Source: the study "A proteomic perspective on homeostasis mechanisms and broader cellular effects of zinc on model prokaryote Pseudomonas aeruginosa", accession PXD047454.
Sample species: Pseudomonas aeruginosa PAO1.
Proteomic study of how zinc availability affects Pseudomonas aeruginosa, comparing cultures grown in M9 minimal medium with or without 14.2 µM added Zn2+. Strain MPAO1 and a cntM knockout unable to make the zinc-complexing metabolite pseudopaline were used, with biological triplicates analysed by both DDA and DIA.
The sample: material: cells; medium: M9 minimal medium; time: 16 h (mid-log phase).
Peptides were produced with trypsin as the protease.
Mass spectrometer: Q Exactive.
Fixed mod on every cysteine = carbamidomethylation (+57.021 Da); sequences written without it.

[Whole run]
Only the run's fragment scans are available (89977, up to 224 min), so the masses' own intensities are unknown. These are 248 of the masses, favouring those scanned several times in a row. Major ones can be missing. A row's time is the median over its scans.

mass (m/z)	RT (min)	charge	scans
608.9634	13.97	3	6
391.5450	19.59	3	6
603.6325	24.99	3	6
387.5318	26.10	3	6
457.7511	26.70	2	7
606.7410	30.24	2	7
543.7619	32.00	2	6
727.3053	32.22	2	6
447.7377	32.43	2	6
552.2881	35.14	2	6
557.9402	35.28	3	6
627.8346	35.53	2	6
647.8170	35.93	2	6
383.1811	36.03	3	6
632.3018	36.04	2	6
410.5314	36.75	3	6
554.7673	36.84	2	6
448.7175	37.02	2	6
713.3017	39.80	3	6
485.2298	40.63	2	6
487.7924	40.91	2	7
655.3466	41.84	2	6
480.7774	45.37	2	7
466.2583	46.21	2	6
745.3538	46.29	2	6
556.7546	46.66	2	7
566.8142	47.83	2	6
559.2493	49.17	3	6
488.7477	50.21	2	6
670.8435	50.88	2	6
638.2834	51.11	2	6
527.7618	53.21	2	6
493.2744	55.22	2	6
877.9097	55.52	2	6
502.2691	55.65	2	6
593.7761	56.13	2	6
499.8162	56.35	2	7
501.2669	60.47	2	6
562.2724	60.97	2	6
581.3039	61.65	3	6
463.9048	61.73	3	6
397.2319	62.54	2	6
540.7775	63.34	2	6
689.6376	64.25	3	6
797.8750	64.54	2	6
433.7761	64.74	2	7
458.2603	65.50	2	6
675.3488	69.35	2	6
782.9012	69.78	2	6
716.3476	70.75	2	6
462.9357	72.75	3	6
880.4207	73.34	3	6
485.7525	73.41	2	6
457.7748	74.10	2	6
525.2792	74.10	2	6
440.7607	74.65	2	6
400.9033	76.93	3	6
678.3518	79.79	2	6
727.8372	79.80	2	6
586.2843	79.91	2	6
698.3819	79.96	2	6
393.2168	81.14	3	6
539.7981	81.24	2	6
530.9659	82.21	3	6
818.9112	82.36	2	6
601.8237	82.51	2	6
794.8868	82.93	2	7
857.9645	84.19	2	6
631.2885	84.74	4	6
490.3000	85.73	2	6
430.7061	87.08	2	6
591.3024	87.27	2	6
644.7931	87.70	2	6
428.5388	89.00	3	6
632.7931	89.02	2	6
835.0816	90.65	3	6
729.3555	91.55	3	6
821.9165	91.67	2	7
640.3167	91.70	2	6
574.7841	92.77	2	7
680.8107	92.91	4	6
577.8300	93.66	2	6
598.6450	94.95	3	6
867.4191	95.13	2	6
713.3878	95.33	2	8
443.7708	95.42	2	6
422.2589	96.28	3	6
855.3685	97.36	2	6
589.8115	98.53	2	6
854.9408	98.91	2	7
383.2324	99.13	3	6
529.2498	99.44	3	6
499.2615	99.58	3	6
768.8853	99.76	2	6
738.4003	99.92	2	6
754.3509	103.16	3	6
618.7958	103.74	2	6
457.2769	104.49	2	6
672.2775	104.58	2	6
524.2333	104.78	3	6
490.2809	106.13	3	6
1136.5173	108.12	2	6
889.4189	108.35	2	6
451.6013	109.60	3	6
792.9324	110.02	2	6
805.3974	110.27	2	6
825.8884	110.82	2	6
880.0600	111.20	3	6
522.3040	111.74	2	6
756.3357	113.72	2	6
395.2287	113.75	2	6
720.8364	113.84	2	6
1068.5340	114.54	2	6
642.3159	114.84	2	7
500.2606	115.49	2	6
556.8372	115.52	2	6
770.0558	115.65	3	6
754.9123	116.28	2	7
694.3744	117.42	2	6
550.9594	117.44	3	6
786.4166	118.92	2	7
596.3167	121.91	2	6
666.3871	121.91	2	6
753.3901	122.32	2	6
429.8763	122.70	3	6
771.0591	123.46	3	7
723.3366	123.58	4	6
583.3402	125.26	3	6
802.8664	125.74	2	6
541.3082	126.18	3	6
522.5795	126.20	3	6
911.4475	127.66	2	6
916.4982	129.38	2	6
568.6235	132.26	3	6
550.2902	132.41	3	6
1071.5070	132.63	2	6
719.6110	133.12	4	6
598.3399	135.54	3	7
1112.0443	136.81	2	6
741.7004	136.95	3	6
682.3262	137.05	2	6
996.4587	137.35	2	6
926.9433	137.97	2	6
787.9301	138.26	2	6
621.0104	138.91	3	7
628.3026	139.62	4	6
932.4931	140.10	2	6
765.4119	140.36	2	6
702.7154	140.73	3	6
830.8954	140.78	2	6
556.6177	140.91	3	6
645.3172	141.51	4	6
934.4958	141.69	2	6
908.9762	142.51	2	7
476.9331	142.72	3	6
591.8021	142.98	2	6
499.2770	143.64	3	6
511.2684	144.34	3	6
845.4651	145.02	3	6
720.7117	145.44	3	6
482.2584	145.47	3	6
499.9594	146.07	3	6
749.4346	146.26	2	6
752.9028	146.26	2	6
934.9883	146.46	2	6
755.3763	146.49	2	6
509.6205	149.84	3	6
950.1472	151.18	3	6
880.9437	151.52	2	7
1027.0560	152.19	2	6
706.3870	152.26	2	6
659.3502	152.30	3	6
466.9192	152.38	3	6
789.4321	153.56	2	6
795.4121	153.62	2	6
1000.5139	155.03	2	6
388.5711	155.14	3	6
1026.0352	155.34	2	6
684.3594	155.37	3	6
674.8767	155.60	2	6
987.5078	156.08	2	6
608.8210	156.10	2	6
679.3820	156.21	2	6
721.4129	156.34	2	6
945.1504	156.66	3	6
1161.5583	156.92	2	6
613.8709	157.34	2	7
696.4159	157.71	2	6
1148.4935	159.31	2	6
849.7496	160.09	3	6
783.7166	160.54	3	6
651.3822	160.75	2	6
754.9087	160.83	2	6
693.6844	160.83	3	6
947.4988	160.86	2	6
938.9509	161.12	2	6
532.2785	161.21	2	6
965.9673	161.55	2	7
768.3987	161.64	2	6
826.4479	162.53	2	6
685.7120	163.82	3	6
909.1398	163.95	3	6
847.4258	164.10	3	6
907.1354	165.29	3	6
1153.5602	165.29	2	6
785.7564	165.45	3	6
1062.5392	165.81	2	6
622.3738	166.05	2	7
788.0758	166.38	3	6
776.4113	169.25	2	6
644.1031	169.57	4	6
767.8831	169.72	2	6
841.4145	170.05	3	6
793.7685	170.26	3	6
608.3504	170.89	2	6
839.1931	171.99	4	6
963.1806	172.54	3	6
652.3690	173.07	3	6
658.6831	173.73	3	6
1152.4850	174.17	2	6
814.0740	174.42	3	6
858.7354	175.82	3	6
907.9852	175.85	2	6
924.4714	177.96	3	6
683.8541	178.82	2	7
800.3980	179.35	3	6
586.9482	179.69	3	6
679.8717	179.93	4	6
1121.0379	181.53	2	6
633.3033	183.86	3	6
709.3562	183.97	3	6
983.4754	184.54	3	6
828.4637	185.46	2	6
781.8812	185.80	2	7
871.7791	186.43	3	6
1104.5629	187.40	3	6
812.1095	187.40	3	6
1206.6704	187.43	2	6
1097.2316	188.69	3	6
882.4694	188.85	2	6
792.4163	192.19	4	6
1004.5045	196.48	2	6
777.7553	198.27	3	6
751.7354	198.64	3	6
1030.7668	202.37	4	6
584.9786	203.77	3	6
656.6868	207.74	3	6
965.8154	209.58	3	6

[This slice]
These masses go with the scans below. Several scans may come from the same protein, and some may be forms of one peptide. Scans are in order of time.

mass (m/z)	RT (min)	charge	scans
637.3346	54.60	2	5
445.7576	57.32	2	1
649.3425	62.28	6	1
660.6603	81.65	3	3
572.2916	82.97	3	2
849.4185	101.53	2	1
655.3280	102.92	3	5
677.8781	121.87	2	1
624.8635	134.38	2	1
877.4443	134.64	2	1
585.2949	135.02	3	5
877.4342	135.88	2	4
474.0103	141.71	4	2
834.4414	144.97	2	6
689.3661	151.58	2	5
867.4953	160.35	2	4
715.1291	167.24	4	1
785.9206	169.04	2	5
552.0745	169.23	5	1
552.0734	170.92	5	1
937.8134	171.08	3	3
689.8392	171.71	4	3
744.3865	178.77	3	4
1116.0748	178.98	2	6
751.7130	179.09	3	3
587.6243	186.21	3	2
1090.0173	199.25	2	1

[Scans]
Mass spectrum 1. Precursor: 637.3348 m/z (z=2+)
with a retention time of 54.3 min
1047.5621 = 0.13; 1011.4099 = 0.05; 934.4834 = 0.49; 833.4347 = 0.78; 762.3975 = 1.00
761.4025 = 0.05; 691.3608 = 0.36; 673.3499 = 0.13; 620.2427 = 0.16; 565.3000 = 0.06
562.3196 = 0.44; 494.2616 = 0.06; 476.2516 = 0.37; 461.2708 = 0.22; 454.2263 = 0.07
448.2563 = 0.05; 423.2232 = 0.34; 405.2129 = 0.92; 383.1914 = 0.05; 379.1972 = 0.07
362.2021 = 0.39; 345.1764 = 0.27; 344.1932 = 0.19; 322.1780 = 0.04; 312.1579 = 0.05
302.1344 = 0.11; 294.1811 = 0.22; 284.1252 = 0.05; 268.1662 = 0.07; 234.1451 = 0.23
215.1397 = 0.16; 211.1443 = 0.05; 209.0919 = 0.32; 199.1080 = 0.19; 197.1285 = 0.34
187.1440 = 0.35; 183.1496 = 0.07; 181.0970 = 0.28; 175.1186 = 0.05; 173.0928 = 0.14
Peptide candidates:
  EPLTAAETVQSK (prob. 99%)
What each peak is:
| m/z | ion |
|---|---|
| 234.15 | y2 |
| 362.20 | y3 |
| 461.27 | y4 |
| 562.32 | y5 |
| 691.36 | y6 |
| 762.40 | y7 |
| 833.43 | y8 |
| 934.48 | y9 |
| 1047.56 | y10 |
| 344.19 | y3-H2O |
| 345.18 | y3-NH3 |
| 673.35 | y6-H2O |
| 209.09 | b2-H2O |
| 322.18 | b3-H2O |
| 423.22 | b4-H2O |
| 494.26 | b5-H2O |
| 565.30 | b6-H2O |
| 199.11 | a2 |
| 173.09 | int TA |
| 183.15 | int PL-CO |
| 187.14 | int LT-CO |
| 197.13 | int LT-H2O |
| 211.14 | int PL |
| 215.14 | int LT |
| 284.13 | int AET-H2O |
| 302.13 | int AET |

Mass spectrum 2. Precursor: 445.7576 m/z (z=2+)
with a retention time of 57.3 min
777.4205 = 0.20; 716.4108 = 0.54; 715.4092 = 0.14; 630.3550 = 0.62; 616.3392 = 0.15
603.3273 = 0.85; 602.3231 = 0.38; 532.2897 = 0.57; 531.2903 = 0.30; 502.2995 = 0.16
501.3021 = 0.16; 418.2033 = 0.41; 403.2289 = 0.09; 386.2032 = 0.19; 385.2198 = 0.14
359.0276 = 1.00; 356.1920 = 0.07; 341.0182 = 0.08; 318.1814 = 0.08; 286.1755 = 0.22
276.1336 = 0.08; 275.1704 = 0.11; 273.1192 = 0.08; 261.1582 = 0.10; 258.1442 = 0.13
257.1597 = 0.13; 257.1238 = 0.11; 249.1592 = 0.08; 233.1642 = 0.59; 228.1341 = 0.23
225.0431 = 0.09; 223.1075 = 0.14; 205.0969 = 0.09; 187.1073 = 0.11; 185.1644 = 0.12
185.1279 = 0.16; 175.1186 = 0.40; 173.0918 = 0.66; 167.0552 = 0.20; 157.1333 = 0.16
Peptide candidates:
  LFGAVQQK (prob. 99%)
What each peak is:
| m/z | ion |
|---|---|
| 275.17 | y2 |
| 403.23 | y3 |
| 502.30 | y4 |
| 630.36 | y6 |
| 777.42 | y7 |
| 261.16 | b2 |
| 318.18 | b3 |
| 616.34 | b6 |
| 257.16 | y2-H2O |
| 258.14 | y2-NH3 |
| 385.22 | y3-H2O |
| 386.20 | y3-NH3 |
| 233.16 | a2 |
| 228.13 | int GAV |
| 276.13 | int FGA |
| 356.19 | int VQQ |
Probable co-eluting peptide: TALALGADR, charge 2, m/z 444.25; its peaks: b2 173.09, y1 175.12, b3 286.18, y4 418.20, y5 531.29, y6 602.32, y7 715.41

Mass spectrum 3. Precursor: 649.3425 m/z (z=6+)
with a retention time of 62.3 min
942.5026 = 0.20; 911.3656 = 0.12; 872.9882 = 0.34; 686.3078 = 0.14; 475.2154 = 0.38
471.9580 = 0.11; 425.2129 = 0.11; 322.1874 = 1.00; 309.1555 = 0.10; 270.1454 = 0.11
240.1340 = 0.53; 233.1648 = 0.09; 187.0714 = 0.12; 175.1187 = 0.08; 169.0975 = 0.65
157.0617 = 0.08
Peptide candidates: not identified

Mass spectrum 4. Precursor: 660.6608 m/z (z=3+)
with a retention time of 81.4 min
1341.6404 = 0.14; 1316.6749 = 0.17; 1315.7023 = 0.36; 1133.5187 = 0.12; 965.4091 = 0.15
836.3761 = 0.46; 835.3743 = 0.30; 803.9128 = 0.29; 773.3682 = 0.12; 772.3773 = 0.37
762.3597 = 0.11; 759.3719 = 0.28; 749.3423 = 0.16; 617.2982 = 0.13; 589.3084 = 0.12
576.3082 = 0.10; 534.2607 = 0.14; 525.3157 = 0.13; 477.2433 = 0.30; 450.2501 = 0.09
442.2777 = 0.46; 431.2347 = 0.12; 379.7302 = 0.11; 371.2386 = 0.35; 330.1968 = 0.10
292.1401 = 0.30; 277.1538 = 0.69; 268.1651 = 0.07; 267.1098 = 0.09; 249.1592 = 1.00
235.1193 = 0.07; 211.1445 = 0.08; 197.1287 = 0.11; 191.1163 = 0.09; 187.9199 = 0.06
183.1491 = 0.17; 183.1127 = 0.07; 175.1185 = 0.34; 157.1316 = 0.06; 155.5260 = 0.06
Peptide candidates:
  VPLEHPLGTAESCM[+15.9949]APVR (prob. 99%)
What each peak is:
| m/z | ion |
|---|---|
| 175.12 | y1 |
| 371.24 | y3 |
| 442.28 | y4 |
| 589.31 | y5 |
| 749.34 | y6 |
| 836.38 | y7 |
| 965.41 | y8 |
| 197.13 | b2 |
| 576.31 | b5 |
| 525.32 | y5-CH4SO |
| 772.38 | y7-CH4SO |
| 762.36 | y14-H2O^2 |
| 268.17 | int PLG |
| 477.24 | int PLEH |

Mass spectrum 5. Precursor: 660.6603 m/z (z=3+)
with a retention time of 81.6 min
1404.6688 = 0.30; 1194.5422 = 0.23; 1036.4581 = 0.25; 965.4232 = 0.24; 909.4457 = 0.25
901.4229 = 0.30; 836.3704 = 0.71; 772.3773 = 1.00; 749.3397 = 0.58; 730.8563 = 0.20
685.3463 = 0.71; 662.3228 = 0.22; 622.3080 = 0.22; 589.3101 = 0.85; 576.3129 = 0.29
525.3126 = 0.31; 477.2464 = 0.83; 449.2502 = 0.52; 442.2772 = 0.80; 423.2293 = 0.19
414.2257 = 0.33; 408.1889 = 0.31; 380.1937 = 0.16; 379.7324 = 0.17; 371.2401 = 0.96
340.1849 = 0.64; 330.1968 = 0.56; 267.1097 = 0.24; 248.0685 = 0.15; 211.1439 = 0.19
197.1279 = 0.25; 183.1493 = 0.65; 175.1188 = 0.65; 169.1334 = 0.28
Same precursor as scan 4 and at about the same time. The peaks in common include that scan's b5, y1, y3, y4, y5, y6, y7 and y8.
Peptide candidates:
  VPLEHPLGTAESCM[+15.9949]APVR (prob. 99%)
What each peak is:
| m/z | ion |
|---|---|
| 175.12 | y1 |
| 371.24 | y3 |
| 442.28 | y4 |
| 589.31 | y5 |
| 749.34 | y6 |
| 836.37 | y7 |
| 965.42 | y8 |
| 1036.46 | y9 |
| 1194.54 | y11 |
| 1404.67 | y13 |
| 197.13 | b2 |
| 576.31 | b5 |
| 525.31 | y5-CH4SO |
| 685.35 | y6-CH4SO |
| 772.38 | y7-CH4SO |
| 901.42 | y8-CH4SO |
| 169.13 | a2 |
| 183.15 | int PL-CO |
| 211.14 | int PL |
| 248.07 | int SC |
| 267.11 | int EH |
| 340.18 | int PLE |
| 380.19 | int LEH |
| 477.25 | int PLEH |

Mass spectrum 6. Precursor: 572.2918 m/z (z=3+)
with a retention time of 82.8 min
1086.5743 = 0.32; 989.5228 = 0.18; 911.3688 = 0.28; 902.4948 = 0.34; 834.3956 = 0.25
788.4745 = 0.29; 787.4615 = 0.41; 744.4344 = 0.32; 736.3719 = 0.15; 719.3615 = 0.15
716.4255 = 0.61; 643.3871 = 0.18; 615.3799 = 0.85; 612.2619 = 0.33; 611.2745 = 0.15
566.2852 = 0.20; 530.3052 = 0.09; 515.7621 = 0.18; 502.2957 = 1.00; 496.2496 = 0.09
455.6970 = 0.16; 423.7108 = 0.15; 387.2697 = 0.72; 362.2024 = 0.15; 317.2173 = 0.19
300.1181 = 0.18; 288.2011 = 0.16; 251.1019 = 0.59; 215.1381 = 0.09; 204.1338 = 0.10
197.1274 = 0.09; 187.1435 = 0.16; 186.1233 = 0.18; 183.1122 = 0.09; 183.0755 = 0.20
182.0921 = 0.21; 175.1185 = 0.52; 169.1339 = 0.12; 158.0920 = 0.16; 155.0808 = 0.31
Peptide candidates:
  QAEGKDPSDATLDVIR (prob. 99%)
What each peak is:
| m/z | ion |
|---|---|
| 175.12 | y1 |
| 288.20 | y2 |
| 387.27 | y3 |
| 502.30 | y4 |
| 615.38 | y5 |
| 716.43 | y6 |
| 787.46 | y7 |
| 902.49 | y8 |
| 989.52 | y9 |
| 1086.57 | y10 |
| 158.09 | y1-NH3 |
| 182.09 | b2-H2O |
| 183.08 | b2-NH3 |
| 496.25 | b5-H2O |
| 611.27 | b6-H2O |
| 612.26 | b6-NH3 |
| 911.37 | b9-NH3 |
| 455.70 | b9-H2O^2 |
| 566.29 | p-H2O^3 |
| 186.12 | int GK |
| 187.14 | int TL-CO |
| 197.13 | int TL-H2O |
| 215.14 | int TL |
| 300.12 | int DPS |

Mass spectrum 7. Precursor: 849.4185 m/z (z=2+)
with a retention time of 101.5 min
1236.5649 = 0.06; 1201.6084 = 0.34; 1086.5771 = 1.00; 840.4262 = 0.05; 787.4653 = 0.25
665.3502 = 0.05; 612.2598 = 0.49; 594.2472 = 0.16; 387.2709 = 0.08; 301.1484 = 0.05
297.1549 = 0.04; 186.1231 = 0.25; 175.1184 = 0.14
Against scan 6, this peptide measures about 17.03 Da lighter. Shared peaks include scan 6's y1, y3, y7 and y10.
Peptide candidates:
  [-17.0265]-QAEGKDPSDATLDVIR (prob. 90%)
What each peak is:
| m/z | ion |
|---|---|
| 175.12 | y1 |
| 387.27 | y3 |
| 787.47 | y7 |
| 1086.58 | y10 |
| 1201.61 | y11 |
| 665.35 | y12^2 |
| 612.26 | b6 |
| 594.25 | b6-H2O |
| 186.12 | int GK |
| 301.15 | int GKD |

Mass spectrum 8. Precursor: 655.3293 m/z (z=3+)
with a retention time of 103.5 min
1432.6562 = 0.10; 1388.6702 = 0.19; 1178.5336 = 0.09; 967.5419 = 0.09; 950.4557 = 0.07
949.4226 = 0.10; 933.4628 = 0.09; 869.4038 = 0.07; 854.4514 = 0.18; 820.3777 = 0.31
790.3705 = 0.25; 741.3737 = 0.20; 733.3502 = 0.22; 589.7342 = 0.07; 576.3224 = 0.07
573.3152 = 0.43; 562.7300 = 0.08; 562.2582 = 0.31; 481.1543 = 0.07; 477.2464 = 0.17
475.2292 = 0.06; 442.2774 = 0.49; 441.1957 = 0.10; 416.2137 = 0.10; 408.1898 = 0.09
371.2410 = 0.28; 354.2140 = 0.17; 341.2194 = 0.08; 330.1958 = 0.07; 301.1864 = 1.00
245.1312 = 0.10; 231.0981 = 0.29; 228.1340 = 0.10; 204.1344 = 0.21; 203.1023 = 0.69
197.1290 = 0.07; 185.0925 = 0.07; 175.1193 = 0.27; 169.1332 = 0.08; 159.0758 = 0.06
Compared with scan 5, this peptide measures about 15.99 Da lighter. Recurring here: scan 5's b2, y1, y3 and y4. Moved by the same mass: scan 5's y5 to 573.32, y6 to 733.35, y7 to 820.38, y8 to 949.42, y11 to 1178.53.
Peptide candidates:
  VPLEHPLGTAESCMAPVR (prob. 99%)
What each peak is:
| m/z | ion |
|---|---|
| 175.12 | y1 |
| 371.24 | y3 |
| 442.28 | y4 |
| 573.32 | y5 |
| 733.35 | y6 |
| 820.38 | y7 |
| 949.42 | y8 |
| 1178.53 | y11 |
| 1388.67 | y13 |
| 197.13 | b2 |
| 354.21 | y3-NH3 |
| 169.13 | a2 |
| 477.25 | int PLEH |

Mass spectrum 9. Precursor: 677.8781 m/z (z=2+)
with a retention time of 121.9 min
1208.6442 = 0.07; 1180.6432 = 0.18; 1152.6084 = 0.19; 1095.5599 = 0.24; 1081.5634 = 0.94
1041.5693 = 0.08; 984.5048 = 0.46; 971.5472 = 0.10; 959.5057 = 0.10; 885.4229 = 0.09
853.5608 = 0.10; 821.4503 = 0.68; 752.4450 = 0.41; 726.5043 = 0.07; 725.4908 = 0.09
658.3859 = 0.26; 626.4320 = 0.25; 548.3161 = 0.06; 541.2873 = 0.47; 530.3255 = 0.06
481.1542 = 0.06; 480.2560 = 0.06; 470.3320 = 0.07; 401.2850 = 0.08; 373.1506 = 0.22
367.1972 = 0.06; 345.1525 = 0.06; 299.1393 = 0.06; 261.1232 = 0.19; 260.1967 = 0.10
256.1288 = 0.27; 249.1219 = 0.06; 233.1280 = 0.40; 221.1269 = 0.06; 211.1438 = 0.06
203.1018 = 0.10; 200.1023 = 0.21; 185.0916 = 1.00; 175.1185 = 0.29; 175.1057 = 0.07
Peptide candidates:
  [-17.0265]-QNFEQVRPLLK (prob. 99%)
What each peak is:
| m/z | ion |
|---|---|
| 260.20 | y2 |
| 470.33 | y4 |
| 626.43 | y5 |
| 725.49 | y6 |
| 853.56 | y7 |
| 373.15 | b3 |
| 885.42 | b7 |
| 1095.56 | b9 |
| 1208.64 | b10 |
| 345.15 | a3 |
| 1180.64 | a10 |
Probable co-eluting peptide: TTAPYYQEILR, charge 2, m/z 677.85; its peaks: y1 175.12, b2 203.10, y3 401.29, y4 530.33, y5 658.39, y6 821.45, y8 1081.56, y9 1152.61

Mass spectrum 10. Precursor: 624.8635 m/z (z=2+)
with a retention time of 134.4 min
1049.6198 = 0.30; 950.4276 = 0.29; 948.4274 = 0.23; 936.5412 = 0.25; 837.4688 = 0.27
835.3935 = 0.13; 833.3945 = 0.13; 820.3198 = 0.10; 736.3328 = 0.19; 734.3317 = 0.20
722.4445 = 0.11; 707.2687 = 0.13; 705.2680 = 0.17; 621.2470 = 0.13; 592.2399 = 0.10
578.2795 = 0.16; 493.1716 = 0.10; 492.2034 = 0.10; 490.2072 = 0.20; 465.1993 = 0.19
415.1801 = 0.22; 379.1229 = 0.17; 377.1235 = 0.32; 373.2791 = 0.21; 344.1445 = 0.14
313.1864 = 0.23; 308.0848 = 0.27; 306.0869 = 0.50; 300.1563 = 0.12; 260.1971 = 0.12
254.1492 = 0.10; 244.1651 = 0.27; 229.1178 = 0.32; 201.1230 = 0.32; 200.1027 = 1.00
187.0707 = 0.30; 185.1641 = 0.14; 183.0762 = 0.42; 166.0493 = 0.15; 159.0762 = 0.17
Peptide candidates:
  AQLVDSYVLLK (prob. 99%)
What each peak is:
| m/z | ion |
|---|---|
| 260.20 | y2 |
| 373.28 | y3 |
| 722.44 | y6 |
| 837.47 | y7 |
| 936.54 | y8 |
| 1049.62 | y9 |
| 200.10 | b2 |
| 313.19 | b3 |
| 183.08 | b2-NH3 |
| 465.20 | int VDSY |

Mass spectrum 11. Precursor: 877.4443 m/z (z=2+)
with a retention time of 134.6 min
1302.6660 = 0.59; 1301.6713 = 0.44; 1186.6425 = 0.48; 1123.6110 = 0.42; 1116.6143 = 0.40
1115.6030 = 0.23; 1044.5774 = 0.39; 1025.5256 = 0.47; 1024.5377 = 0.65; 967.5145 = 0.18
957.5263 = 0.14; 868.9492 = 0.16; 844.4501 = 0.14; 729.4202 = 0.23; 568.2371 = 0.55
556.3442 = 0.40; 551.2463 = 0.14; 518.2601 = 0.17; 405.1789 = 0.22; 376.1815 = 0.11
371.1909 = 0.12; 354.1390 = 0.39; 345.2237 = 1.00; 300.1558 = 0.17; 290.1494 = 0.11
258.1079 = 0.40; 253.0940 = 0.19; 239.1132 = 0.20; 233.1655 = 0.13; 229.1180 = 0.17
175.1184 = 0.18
Peptide candidates:
  VDTHDAASLDGLVDGIR (prob. 90%)
What each peak is:
| m/z | ion |
|---|---|
| 175.12 | y1 |
| 345.22 | y3 |
| 729.42 | y7 |
| 844.45 | y8 |
| 957.53 | y9 |
| 1044.58 | y10 |
| 1115.60 | y11 |
| 1186.64 | y12 |
| 1301.67 | y13 |
| 568.24 | b5 |
| 258.11 | int DAA |
| 354.14 | int DTH |
| 1302.67 | y13+i |

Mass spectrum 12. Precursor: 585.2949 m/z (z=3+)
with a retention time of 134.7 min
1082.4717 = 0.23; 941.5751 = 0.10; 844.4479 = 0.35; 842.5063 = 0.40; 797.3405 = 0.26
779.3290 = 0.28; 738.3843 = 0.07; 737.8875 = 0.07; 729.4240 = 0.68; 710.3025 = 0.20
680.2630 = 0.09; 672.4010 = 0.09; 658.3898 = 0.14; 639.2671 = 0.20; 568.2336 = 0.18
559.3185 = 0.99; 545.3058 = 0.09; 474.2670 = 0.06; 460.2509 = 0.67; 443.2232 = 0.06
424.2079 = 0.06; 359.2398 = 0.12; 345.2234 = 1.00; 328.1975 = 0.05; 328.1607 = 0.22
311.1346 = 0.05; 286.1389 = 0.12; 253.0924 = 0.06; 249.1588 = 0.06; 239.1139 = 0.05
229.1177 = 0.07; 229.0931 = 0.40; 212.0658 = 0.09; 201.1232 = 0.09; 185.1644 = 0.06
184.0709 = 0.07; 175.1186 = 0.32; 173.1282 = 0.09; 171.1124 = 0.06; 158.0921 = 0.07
Same neutral mass as scan 11, at another charge and at about the same time. Recurring here: that scan's b5, y1, y3, y7 and y8.
Peptide candidates:
  VDTHDAASLDGLVDGIR (prob. 99%)
What each peak is:
| m/z | ion |
|---|---|
| 175.12 | y1 |
| 345.22 | y3 |
| 460.25 | y4 |
| 559.32 | y5 |
| 672.40 | y6 |
| 729.42 | y7 |
| 844.45 | y8 |
| 568.23 | b5 |
| 639.27 | b6 |
| 710.30 | b7 |
| 797.34 | b8 |
| 1082.47 | b11 |
| 158.09 | y1-NH3 |
| 328.20 | y3-NH3 |
| 443.22 | y4-NH3 |
| 311.13 | b6-H2O^2 |
| 779.33 | b8-H2O |
| 171.11 | int GL |
| 173.13 | int SL-CO |
| 201.12 | int SL |
| 229.12 | int LD |
| 239.11 | int TH |
| 253.09 | int HD |
| 286.14 | int LDG |

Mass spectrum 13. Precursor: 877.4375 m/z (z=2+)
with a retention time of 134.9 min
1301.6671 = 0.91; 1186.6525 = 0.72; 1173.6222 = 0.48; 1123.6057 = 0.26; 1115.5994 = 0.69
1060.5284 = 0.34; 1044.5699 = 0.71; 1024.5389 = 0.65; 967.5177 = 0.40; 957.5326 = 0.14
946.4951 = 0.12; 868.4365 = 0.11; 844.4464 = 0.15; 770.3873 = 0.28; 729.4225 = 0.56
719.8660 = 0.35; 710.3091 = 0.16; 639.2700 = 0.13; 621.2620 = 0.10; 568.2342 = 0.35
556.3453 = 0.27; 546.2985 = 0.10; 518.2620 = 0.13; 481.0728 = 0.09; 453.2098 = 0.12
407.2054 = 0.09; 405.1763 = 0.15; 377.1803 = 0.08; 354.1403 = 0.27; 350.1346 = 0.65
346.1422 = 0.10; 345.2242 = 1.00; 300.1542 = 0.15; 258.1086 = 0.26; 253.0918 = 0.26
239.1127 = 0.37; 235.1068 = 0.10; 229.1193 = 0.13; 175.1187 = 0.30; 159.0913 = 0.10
Same neutral mass as scan 12, at another charge and at about the same time. Shared peaks include scan 12's b5, b6, b7, y1, y3, y7 and y8.
Peptide candidates:
  VDTHDAASLDGLVDGIR (prob. 99%)
What each peak is:
| m/z | ion |
|---|---|
| 175.12 | y1 |
| 345.22 | y3 |
| 729.42 | y7 |
| 844.45 | y8 |
| 957.53 | y9 |
| 1044.57 | y10 |
| 1115.60 | y11 |
| 1186.65 | y12 |
| 1301.67 | y13 |
| 719.87 | y14^2 |
| 770.39 | y15^2 |
| 453.21 | b4 |
| 568.23 | b5 |
| 639.27 | b6 |
| 710.31 | b7 |
| 621.26 | b6-H2O |
| 868.44 | p-H2O^2 |
| 229.12 | int LD |
| 239.11 | int TH |
| 253.09 | int HD |
| 258.11 | int DAA |
| 354.14 | int DTH |
Probable co-eluting peptide: AYDMVLNGTELGGGSIR, charge 2, m/z 876.93; its peaks: b2 235.11, b3 350.13, y6 546.30, y10 946.50, y11 1060.53, y12 1173.62

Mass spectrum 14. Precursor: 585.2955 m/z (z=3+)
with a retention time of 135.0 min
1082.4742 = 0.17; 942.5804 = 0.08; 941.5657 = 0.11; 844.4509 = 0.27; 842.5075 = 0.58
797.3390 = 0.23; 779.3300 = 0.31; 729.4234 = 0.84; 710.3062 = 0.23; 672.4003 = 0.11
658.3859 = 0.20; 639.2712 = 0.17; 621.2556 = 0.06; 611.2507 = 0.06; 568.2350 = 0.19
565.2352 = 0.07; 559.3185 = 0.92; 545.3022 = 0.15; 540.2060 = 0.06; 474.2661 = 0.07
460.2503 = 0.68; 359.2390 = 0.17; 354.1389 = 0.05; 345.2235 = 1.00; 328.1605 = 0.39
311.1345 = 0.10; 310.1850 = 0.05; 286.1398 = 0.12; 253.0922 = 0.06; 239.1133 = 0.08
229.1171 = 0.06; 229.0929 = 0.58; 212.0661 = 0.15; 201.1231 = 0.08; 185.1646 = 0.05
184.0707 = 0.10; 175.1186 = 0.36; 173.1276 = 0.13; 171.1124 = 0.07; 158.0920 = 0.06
The same precursor as scan 12 and at about the same time. Shared peaks include that scan's b11, y1, y3, y4, y5, y6, y7 and y8.
Peptide candidates:
  VDTHDAASLDGLVDGIR (prob. 99%)
What each peak is:
| m/z | ion |
|---|---|
| 175.12 | y1 |
| 345.22 | y3 |
| 460.25 | y4 |
| 559.32 | y5 |
| 672.40 | y6 |
| 729.42 | y7 |
| 844.45 | y8 |
| 568.24 | b5 |
| 639.27 | b6 |
| 710.31 | b7 |
| 797.34 | b8 |
| 1082.47 | b11 |
| 158.09 | y1-NH3 |
| 621.26 | b6-H2O |
| 311.13 | b6-H2O^2 |
| 779.33 | b8-H2O |
| 171.11 | int GL |
| 173.13 | int SL-CO |
| 201.12 | int SL |
| 229.12 | int LD |
| 239.11 | int TH |
| 253.09 | int HD |
| 286.14 | int LDG |
| 354.14 | int DTH |

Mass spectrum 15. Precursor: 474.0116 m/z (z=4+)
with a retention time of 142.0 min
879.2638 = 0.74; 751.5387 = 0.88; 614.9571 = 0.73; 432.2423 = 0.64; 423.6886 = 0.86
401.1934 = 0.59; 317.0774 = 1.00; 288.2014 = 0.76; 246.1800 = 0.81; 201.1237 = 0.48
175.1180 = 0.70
Peptide candidates:
  LSSGVSGKTVNNQLGYLR (prob. 40%)
What each peak is:
| m/z | ion |
|---|---|
| 175.12 | y1 |
| 288.20 | y2 |
| 432.24 | y7^2 |
| 201.12 | b2 |

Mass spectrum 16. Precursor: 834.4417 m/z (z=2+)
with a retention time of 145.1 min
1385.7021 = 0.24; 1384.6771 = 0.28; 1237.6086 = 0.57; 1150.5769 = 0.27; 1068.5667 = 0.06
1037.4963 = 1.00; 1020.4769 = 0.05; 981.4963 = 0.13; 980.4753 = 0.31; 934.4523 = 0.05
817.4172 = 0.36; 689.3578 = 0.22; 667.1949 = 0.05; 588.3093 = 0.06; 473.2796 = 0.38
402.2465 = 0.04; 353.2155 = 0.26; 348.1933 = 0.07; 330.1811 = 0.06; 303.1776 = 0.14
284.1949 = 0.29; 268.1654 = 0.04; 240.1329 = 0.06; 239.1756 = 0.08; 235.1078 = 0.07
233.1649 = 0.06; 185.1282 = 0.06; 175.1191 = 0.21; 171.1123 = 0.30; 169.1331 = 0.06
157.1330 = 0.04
Peptide candidates:
  VALFSLGYQTDAVQR (prob. 99%)
What each peak is:
| m/z | ion |
|---|---|
| 175.12 | y1 |
| 303.18 | y2 |
| 402.25 | y3 |
| 473.28 | y4 |
| 588.31 | y5 |
| 689.36 | y6 |
| 817.42 | y7 |
| 980.48 | y8 |
| 1037.50 | y9 |
| 1150.58 | y10 |
| 1237.61 | y11 |
| 1384.68 | y12 |
| 171.11 | b2 |
| 284.19 | b3 |
| 1020.48 | y9-NH3 |
| 157.13 | int AL-CO |
| 185.13 | int AL |
| 235.11 | int FS |
| 330.18 | int LFS-H2O |
| 348.19 | int LFS |

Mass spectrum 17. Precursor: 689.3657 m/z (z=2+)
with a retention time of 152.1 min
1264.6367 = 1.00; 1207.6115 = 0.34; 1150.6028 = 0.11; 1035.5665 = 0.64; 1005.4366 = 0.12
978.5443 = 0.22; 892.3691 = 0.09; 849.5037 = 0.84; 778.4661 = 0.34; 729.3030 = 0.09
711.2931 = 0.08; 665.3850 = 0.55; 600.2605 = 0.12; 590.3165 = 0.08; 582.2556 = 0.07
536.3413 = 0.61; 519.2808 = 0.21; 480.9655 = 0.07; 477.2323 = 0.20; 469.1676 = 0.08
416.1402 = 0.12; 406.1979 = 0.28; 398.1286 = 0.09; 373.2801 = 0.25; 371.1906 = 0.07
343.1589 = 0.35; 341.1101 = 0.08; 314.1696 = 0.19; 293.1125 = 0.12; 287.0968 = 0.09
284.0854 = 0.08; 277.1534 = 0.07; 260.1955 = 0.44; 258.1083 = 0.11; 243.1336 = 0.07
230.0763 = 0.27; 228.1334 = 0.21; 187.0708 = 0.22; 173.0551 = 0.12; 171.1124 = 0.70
Peptide candidates:
  IGGDGEAIEYLLK (prob. 99%)
What each peak is:
| m/z | ion |
|---|---|
| 260.20 | y2 |
| 373.28 | y3 |
| 536.34 | y4 |
| 665.39 | y5 |
| 778.47 | y6 |
| 849.50 | y7 |
| 978.54 | y8 |
| 1035.57 | y9 |
| 1150.60 | y10 |
| 1207.61 | y11 |
| 1264.64 | y12 |
| 171.11 | b2 |
| 228.13 | b3 |
| 343.16 | b4 |
| 600.26 | b7 |
| 1005.44 | b10 |
| 582.26 | b7-H2O |
| 173.06 | int GD |
| 187.07 | int GE |
| 230.08 | int GGD |
| 243.13 | int IE |
| 258.11 | int GEA |
| 277.15 | int YL |
| 287.10 | int GGDG |
| 293.11 | int EY |
| 314.17 | int EAI |
| 371.19 | int GEAI |
| 406.20 | int IEY |
| 477.23 | int AIEY |
| 519.28 | int IEYL |

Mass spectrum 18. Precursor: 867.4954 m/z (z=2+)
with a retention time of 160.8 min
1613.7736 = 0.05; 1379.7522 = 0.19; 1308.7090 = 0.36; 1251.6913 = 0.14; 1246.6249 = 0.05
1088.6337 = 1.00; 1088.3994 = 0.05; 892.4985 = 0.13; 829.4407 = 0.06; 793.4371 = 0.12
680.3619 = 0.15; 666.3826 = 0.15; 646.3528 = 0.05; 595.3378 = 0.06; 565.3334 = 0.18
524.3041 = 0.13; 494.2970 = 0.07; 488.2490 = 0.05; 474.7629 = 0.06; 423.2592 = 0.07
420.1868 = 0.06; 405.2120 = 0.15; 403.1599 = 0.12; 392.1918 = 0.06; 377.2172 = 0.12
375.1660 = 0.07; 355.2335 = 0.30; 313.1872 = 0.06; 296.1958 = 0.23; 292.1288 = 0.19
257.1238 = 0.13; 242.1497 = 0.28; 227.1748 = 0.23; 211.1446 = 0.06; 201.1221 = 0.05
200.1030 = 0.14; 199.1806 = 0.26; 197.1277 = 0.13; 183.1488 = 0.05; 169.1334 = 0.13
Peptide candidates:
  ILQAGYPVVIDAAYLK (prob. 99%)
What each peak is:
| m/z | ion |
|---|---|
| 423.26 | y3 |
| 494.30 | y4 |
| 565.33 | y5 |
| 680.36 | y6 |
| 793.44 | y7 |
| 1088.63 | y10 |
| 1251.69 | y11 |
| 1308.71 | y12 |
| 1379.75 | y13 |
| 227.17 | b2 |
| 355.23 | b3 |
| 646.35 | b6 |
| 199.18 | a2 |
| 169.13 | int PV-CO |
| 197.13 | int PV |
| 200.10 | int QA |
| 242.15 | int LQ |
| 257.12 | int QAG |
| 292.13 | int AGY |
| 296.20 | int PVV |
| 313.19 | int LQA |
| 420.19 | int QAGY |
| 524.30 | int PVVID |

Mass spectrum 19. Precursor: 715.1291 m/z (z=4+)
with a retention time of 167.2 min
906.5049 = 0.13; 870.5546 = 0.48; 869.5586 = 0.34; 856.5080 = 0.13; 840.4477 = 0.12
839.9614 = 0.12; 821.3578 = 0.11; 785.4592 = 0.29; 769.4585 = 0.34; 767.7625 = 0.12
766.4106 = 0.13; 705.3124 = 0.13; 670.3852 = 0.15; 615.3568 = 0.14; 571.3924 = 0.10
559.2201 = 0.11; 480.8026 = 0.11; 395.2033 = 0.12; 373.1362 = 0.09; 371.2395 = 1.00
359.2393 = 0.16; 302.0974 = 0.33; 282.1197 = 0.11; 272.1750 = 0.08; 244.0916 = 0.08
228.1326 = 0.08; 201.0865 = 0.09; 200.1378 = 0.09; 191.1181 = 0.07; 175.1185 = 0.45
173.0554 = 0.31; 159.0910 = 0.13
Peptide candidates:
  DGEAWLLGSHITPLTTASTHVIADPVR (prob. 90%)
What each peak is:
| m/z | ion |
|---|---|
| 175.12 | y1 |
| 371.24 | y3 |
| 670.39 | y6 |
| 769.46 | y7 |
| 906.50 | y8 |
| 839.96 | y16^2 |
| 173.06 | b2 |
| 302.10 | b3 |
| 373.14 | b4 |
| 559.22 | b5 |
| 201.09 | int EA |
| 282.12 | int GSH |
| 395.20 | int LGSH |
| 159.09 | W immonium |

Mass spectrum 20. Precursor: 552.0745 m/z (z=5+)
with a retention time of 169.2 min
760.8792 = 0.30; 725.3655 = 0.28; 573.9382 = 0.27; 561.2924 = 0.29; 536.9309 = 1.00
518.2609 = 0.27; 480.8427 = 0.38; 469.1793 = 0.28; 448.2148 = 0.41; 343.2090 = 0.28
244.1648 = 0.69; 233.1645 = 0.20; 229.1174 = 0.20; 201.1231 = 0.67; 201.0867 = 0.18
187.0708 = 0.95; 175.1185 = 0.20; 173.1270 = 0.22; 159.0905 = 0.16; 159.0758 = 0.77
Peptide candidates:
  GELSNQHIDELAEQIAHFHQNTPK (prob. 60%)
What each peak is:
| m/z | ion |
|---|---|
| 244.16 | y2 |
| 725.37 | y12^2 |
| 760.88 | y13^2 |
| 187.07 | b2 |
| 159.08 | a2 |

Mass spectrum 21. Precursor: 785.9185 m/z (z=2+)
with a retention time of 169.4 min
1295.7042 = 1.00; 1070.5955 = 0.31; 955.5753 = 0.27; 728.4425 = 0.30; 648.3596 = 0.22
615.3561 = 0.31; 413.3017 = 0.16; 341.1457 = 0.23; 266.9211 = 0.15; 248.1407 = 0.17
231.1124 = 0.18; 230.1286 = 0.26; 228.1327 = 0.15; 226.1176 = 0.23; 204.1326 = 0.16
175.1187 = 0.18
Peptide candidates:
  QFPQDNLLAAIQGR (prob. 90%)
What each peak is:
| m/z | ion |
|---|---|
| 175.12 | y1 |
| 615.36 | y6 |
| 728.44 | y7 |
| 955.58 | y9 |
| 1070.60 | y10 |
| 1295.70 | y12 |
| 648.36 | y12^2 |
| 248.14 | a2 |
| 226.12 | int PQ |
| 228.13 | int NL |
| 341.15 | int PQD |

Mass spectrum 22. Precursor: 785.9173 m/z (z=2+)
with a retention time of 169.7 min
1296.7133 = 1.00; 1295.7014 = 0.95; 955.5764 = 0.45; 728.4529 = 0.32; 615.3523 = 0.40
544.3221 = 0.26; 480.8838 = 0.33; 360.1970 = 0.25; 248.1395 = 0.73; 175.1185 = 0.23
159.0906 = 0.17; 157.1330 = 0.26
The same precursor as scan 21 and at about the same time. Shared peaks include that scan's y1, y6, y7, y9 and y12.
Peptide candidates:
  QFPQDNLLAAIQGR (prob. 99%)
What each peak is:
| m/z | ion |
|---|---|
| 175.12 | y1 |
| 360.20 | y3 |
| 544.32 | y5 |
| 615.35 | y6 |
| 728.45 | y7 |
| 955.58 | y9 |
| 1295.70 | y12 |
| 248.14 | a2 |
| 1296.71 | y12+i |

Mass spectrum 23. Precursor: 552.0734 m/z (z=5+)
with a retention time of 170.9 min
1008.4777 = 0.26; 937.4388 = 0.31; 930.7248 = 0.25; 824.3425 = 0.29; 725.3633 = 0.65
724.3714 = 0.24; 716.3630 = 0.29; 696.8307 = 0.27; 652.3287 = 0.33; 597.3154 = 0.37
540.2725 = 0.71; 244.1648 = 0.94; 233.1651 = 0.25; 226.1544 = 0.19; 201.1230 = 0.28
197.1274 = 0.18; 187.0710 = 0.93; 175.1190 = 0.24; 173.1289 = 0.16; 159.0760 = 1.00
Peptide candidates:
  GELSNQHIDELAEQIAHFHQNTPK (prob. 60%)
What each peak is:
| m/z | ion |
|---|---|
| 244.16 | y2 |
| 724.37 | y6 |
| 540.27 | y9^2 |
| 725.36 | y12^2 |
| 187.07 | b2 |
| 226.15 | y2-H2O |
| 652.33 | y11-NH3^2 |
| 716.36 | y12-H2O^2 |
| 1008.48 | b18-NH3^2 |
| 159.08 | a2 |
| 173.13 | int LS-CO |
| 201.12 | int LS |

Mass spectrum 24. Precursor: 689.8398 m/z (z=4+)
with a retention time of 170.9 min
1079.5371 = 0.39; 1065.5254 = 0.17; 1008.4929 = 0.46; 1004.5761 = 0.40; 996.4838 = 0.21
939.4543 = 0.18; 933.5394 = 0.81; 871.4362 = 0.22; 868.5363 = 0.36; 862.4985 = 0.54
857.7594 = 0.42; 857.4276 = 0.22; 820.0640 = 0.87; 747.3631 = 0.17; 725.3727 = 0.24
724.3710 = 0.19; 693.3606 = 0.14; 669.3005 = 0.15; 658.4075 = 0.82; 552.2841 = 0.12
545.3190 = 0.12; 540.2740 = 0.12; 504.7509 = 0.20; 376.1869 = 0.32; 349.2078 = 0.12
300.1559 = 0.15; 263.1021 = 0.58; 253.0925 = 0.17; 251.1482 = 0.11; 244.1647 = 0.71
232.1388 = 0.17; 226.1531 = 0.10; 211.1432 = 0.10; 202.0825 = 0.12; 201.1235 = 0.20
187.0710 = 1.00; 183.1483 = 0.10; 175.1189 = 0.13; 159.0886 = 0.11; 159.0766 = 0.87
Peptide candidates:
  GELSNQHIDELAEQIAHFHQNTPK (prob. 90%)
What each peak is:
| m/z | ion |
|---|---|
| 244.16 | y2 |
| 724.37 | y6 |
| 871.44 | y7 |
| 1008.49 | y8 |
| 504.75 | y8^2 |
| 1079.54 | y9 |
| 540.27 | y9^2 |
| 725.37 | y12^2 |
| 939.45 | y16^2 |
| 857.43 | y22^3 |
| 187.07 | b2 |
| 300.16 | b3 |
| 226.15 | y2-H2O |
| 159.08 | a2 |
| 857.76 | y22^3+i |

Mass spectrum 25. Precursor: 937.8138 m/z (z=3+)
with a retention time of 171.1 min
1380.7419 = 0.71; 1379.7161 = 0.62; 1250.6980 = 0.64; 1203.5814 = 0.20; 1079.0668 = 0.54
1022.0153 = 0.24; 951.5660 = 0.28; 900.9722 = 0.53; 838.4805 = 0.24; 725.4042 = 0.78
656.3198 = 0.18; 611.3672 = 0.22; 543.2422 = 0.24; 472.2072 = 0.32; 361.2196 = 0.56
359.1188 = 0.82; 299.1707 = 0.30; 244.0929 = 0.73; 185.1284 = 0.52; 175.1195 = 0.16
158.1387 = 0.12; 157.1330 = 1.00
Peptide candidates:
  AINEDILDQGYTVEGNQLINHLSVR (prob. 99%)
What each peak is:
| m/z | ion |
|---|---|
| 175.12 | y1 |
| 361.22 | y3 |
| 611.37 | y5 |
| 725.40 | y6 |
| 838.48 | y7 |
| 951.57 | y8 |
| 1250.70 | y11 |
| 1379.72 | y12 |
| 1022.02 | y18^2 |
| 185.13 | b2 |
| 299.17 | b3 |
| 543.24 | b5 |
| 656.32 | b6 |
| 157.13 | a2 |
| 244.09 | int NE |
| 359.12 | int NED |

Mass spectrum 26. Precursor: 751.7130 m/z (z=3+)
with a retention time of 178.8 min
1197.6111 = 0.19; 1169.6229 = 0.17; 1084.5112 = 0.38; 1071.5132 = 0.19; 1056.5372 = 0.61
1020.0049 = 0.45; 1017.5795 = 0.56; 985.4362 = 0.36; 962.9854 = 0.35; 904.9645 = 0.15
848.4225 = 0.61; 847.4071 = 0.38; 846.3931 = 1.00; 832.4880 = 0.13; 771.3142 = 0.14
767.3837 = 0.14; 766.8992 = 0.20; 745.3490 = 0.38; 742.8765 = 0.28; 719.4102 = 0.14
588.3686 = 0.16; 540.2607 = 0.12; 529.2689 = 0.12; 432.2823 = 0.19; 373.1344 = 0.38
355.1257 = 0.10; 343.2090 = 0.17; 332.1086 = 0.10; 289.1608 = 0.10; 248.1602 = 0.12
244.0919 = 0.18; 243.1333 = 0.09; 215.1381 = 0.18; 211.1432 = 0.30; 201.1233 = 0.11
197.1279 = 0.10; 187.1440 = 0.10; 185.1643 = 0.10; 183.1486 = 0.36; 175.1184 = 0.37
Peptide candidates:
  LTDDLYLEVLPITGSEEAPR + a sodium ion in place of a proton (+21.982 Da) (site open) (prob. 90%)
What each peak is:
| m/z | ion |
|---|---|
| 175.12 | y1 |
| 343.21 | y3 |
| 745.35 | y7 |
| 846.39 | y8 |
| 1056.54 | y10 |
| 1169.62 | y11 |
| 766.90 | y14^2 |
| 848.42 | y15^2 |
| 904.96 | y16^2 |
| 1020.00 | y18^2 |
| 215.14 | b2 |
| 985.44 | b8 |
| 1084.51 | b9 |
| 1197.61 | b10 |
| 197.13 | b2-H2O |
| 540.26 | b5-H2O |
| 187.14 | a2 |
| 183.15 | int LP-CO |
| 211.14 | int LP |
| 332.11 | int TDD |

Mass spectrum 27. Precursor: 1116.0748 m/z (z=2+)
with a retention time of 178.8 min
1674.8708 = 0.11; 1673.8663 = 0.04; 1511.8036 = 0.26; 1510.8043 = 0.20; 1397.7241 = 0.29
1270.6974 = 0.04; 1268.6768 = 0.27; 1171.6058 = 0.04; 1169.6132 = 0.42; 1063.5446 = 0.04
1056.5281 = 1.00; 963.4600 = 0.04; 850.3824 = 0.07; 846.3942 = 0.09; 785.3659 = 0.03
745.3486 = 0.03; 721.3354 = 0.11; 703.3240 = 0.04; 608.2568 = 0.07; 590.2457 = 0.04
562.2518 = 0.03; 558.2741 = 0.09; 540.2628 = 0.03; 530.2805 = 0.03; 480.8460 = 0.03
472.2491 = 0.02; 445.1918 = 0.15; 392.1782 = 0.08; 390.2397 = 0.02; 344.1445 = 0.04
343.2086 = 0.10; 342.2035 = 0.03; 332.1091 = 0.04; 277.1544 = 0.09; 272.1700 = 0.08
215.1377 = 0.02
Against scan 26, the neutral mass is about 21.98 Da lighter. Recurring here: scan 26's b2, y3, y7, y8, y10 and y11. Shifted by that mass: scan 26's b8 to 963.46.
Peptide candidates:
  LTDDLYLEVLPITGSEEAPR (prob. 99%)
What each peak is:
| m/z | ion |
|---|---|
| 272.17 | y2 |
| 343.21 | y3 |
| 472.25 | y4 |
| 745.35 | y7 |
| 846.39 | y8 |
| 1056.53 | y10 |
| 1169.61 | y11 |
| 1268.68 | y12 |
| 1397.72 | y13 |
| 1510.80 | y14 |
| 1673.87 | y15 |
| 215.14 | b2 |
| 445.19 | b4 |
| 558.27 | b5 |
| 721.34 | b6 |
| 963.46 | b8 |
| 540.26 | b5-H2O |
| 703.32 | b6-H2O |
| 530.28 | a5 |
| 277.15 | int LY |
| 332.11 | int TDD |
| 342.20 | int LEV |
| 344.14 | int DDL |
| 390.24 | int LYL |
| 392.18 | int DLY |
| 1511.80 | y14+i |

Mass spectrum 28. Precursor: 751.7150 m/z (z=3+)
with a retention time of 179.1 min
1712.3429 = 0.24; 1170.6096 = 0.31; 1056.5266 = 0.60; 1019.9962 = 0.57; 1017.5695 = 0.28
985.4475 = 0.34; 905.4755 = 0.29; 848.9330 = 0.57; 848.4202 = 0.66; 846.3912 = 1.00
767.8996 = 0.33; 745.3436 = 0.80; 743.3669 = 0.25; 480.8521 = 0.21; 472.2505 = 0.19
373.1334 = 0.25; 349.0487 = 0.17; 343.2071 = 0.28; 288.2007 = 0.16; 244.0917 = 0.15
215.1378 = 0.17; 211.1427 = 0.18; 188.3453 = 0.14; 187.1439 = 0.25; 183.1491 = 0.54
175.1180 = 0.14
Peptide candidates:
  LTDDLYLEVLPITGSEEAPR with a sodium ion in place of a proton (+21.982 Da); the site is not settled (prob. 40%)
What each peak is:
| m/z | ion |
|---|---|
| 175.12 | y1 |
| 343.21 | y3 |
| 472.25 | y4 |
| 745.34 | y7 |
| 846.39 | y8 |
| 1056.53 | y10 |
| 848.42 | y15^2 |
| 1020.00 | y18^2 |
| 215.14 | b2 |
| 985.45 | b8 |
| 187.14 | a2 |
| 183.15 | int LP-CO |
| 211.14 | int LP |

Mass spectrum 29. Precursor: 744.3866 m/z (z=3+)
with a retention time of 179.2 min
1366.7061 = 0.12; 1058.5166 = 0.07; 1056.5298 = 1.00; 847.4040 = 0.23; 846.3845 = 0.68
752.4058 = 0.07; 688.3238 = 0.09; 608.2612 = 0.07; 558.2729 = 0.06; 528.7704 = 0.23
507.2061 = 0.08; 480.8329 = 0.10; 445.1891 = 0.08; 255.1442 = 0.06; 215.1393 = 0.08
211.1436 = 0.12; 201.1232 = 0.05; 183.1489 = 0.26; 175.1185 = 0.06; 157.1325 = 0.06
The same neutral mass as scan 27, in a different charge state and at about the same time. Recurring here: scan 27's b2, b4, b5, y8 and y10.
Peptide candidates:
  LTDDLYLEVLPITGSEEAPR (prob. 90%)
What each peak is:
| m/z | ion |
|---|---|
| 175.12 | y1 |
| 688.32 | y6 |
| 846.38 | y8 |
| 1056.53 | y10 |
| 528.77 | y10^2 |
| 215.14 | b2 |
| 445.19 | b4 |
| 558.27 | b5 |
| 255.14 | y2-NH3 |
| 183.15 | int LP-CO |
| 211.14 | int LP |
| 507.21 | int DDLY |

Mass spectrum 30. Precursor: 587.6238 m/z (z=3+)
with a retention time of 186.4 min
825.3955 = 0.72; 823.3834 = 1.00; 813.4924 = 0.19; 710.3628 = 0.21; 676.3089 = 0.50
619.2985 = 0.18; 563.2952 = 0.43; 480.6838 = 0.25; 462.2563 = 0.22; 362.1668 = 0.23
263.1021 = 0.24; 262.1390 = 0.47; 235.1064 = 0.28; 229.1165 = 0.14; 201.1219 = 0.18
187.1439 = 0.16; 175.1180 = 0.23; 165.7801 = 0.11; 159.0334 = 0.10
Peptide candidates:
  KPMDFGFLDFTSLDK (prob. 99%)
What each peak is:
| m/z | ion |
|---|---|
| 262.14 | y2 |
| 462.26 | y4 |
| 563.30 | y5 |
| 710.36 | y6 |
| 825.40 | y7 |
| 619.30 | b5 |
| 676.31 | b6 |
| 823.38 | b7 |
| 201.12 | int SL |
| 229.12 | int LD |
| 235.11 | int DF-CO |
| 263.10 | int DF |

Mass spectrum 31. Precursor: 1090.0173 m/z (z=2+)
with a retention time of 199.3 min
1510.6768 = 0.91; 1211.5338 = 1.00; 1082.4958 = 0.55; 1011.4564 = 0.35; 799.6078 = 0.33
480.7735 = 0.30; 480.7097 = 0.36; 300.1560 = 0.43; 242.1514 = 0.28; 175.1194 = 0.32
Peptide candidates:
  ADLQQLDALEAWAESSFER (prob. 90%)
What each peak is:
| m/z | ion |
|---|---|
| 175.12 | y1 |
| 1011.46 | y8 |
| 1082.50 | y9 |
| 1211.53 | y10 |
| 1510.68 | y13 |
| 300.16 | b3 |
| 242.15 | int LQ |

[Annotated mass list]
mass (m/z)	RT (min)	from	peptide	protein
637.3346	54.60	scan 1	EPLTAAETVQSK	Aminoglycoside phosphotransferase domain-containing protein (Q9HV96)
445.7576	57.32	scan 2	LFGAVQQK	smpB
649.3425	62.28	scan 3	not assigned	-
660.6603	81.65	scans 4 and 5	VPLEHPLGTAESCM[+15.9949]APVR	Aminoglycoside phosphotransferase domain-containing protein (Q9HV96)
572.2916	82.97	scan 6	QAEGKDPSDATLDVIR	Aminoglycoside phosphotransferase domain-containing protein (Q9HV96)
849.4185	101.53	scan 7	[-17.0265]-QAEGKDPSDATLDVIR	Aminoglycoside phosphotransferase domain-containing protein (Q9HV96)
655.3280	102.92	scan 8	VPLEHPLGTAESCMAPVR	Aminoglycoside phosphotransferase domain-containing protein (Q9HV96)
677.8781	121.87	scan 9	[-17.0265]-QNFEQVRPLLK	Aminoglycoside phosphotransferase domain-containing protein (Q9HV96)
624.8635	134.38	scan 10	AQLVDSYVLLK	smpB
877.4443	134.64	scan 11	VDTHDAASLDGLVDGIR	Aminoglycoside phosphotransferase domain-containing protein (Q9HV96)
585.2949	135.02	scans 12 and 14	VDTHDAASLDGLVDGIR	Aminoglycoside phosphotransferase domain-containing protein (Q9HV96)
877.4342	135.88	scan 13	VDTHDAASLDGLVDGIR	Aminoglycoside phosphotransferase domain-containing protein (Q9HV96)
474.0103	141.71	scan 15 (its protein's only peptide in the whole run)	LSSGVSGKTVNNQLGYLR (only a guess)	Tyrosine-type recombinase/integrase (A0A6A9JQ49), if the peptide is right (rests on one peptide)
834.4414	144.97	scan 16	VALFSLGYQTDAVQR	Aminoglycoside phosphotransferase domain-containing protein (Q9HV96)
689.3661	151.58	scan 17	IGGDGEAIEYLLK	Aminoglycoside phosphotransferase domain-containing protein (Q9HV96)
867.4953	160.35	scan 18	ILQAGYPVVIDAAYLK	Aminoglycoside phosphotransferase domain-containing protein (Q9HV96)
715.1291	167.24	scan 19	DGEAWLLGSHITPLTTASTHVIADPVR	smpB
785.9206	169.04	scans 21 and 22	QFPQDNLLAAIQGR	Aminoglycoside phosphotransferase domain-containing protein (Q9HV96)
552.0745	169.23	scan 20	GELSNQHIDELAEQIAHFHQNTPK (uncertain)	Aminoglycoside phosphotransferase domain-containing protein (Q9HV96), if the peptide is right
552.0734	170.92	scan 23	GELSNQHIDELAEQIAHFHQNTPK (uncertain)	Aminoglycoside phosphotransferase domain-containing protein (Q9HV96), if the peptide is right
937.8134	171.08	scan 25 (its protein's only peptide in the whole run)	AINEDILDQGYTVEGNQLINHLSVR	Secreted protein (Q9HY15) (rests on one peptide)
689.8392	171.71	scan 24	GELSNQHIDELAEQIAHFHQNTPK	Aminoglycoside phosphotransferase domain-containing protein (Q9HV96)
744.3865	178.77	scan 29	LTDDLYLEVLPITGSEEAPR	Aminoglycoside phosphotransferase domain-containing protein (Q9HV96)
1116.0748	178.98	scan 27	LTDDLYLEVLPITGSEEAPR	Aminoglycoside phosphotransferase domain-containing protein (Q9HV96)
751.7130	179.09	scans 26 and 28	LTDDLYLEVLPITGSEEAPR and a sodium ion in place of a proton (+21.982 Da), position not fixed by the fragments	Aminoglycoside phosphotransferase domain-containing protein (Q9HV96)
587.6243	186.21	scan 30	KPMDFGFLDFTSLDK	Aminoglycoside phosphotransferase domain-containing protein (Q9HV96)
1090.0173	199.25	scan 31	ADLQQLDALEAWAESSFER	Aminoglycoside phosphotransferase domain-containing protein (Q9HV96)

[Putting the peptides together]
- Scans 1, 4, 5, 6, 7, 8, 9, 11, 12, 13, 14, 16, 17, 18, 21, 22, 24, 26, 27, 29, 30 and 31: 13 peptides of Aminoglycoside phosphotransferase domain-containing protein (PA4701, Q9HV96). These scans cover residues 44-58, 73-105, 108-174, 177-195, 299-313, 410-425, 463-478, 485-496 and 498-514 of its 520 residues. Scans 20, 23 and 28 may belong here too.
- Scans 2, 10 and 19: 3 peptides of SsrA-binding protein (smpB, Q9HV40). These scans cover residues 47-84 and 98-105 of its 159 residues.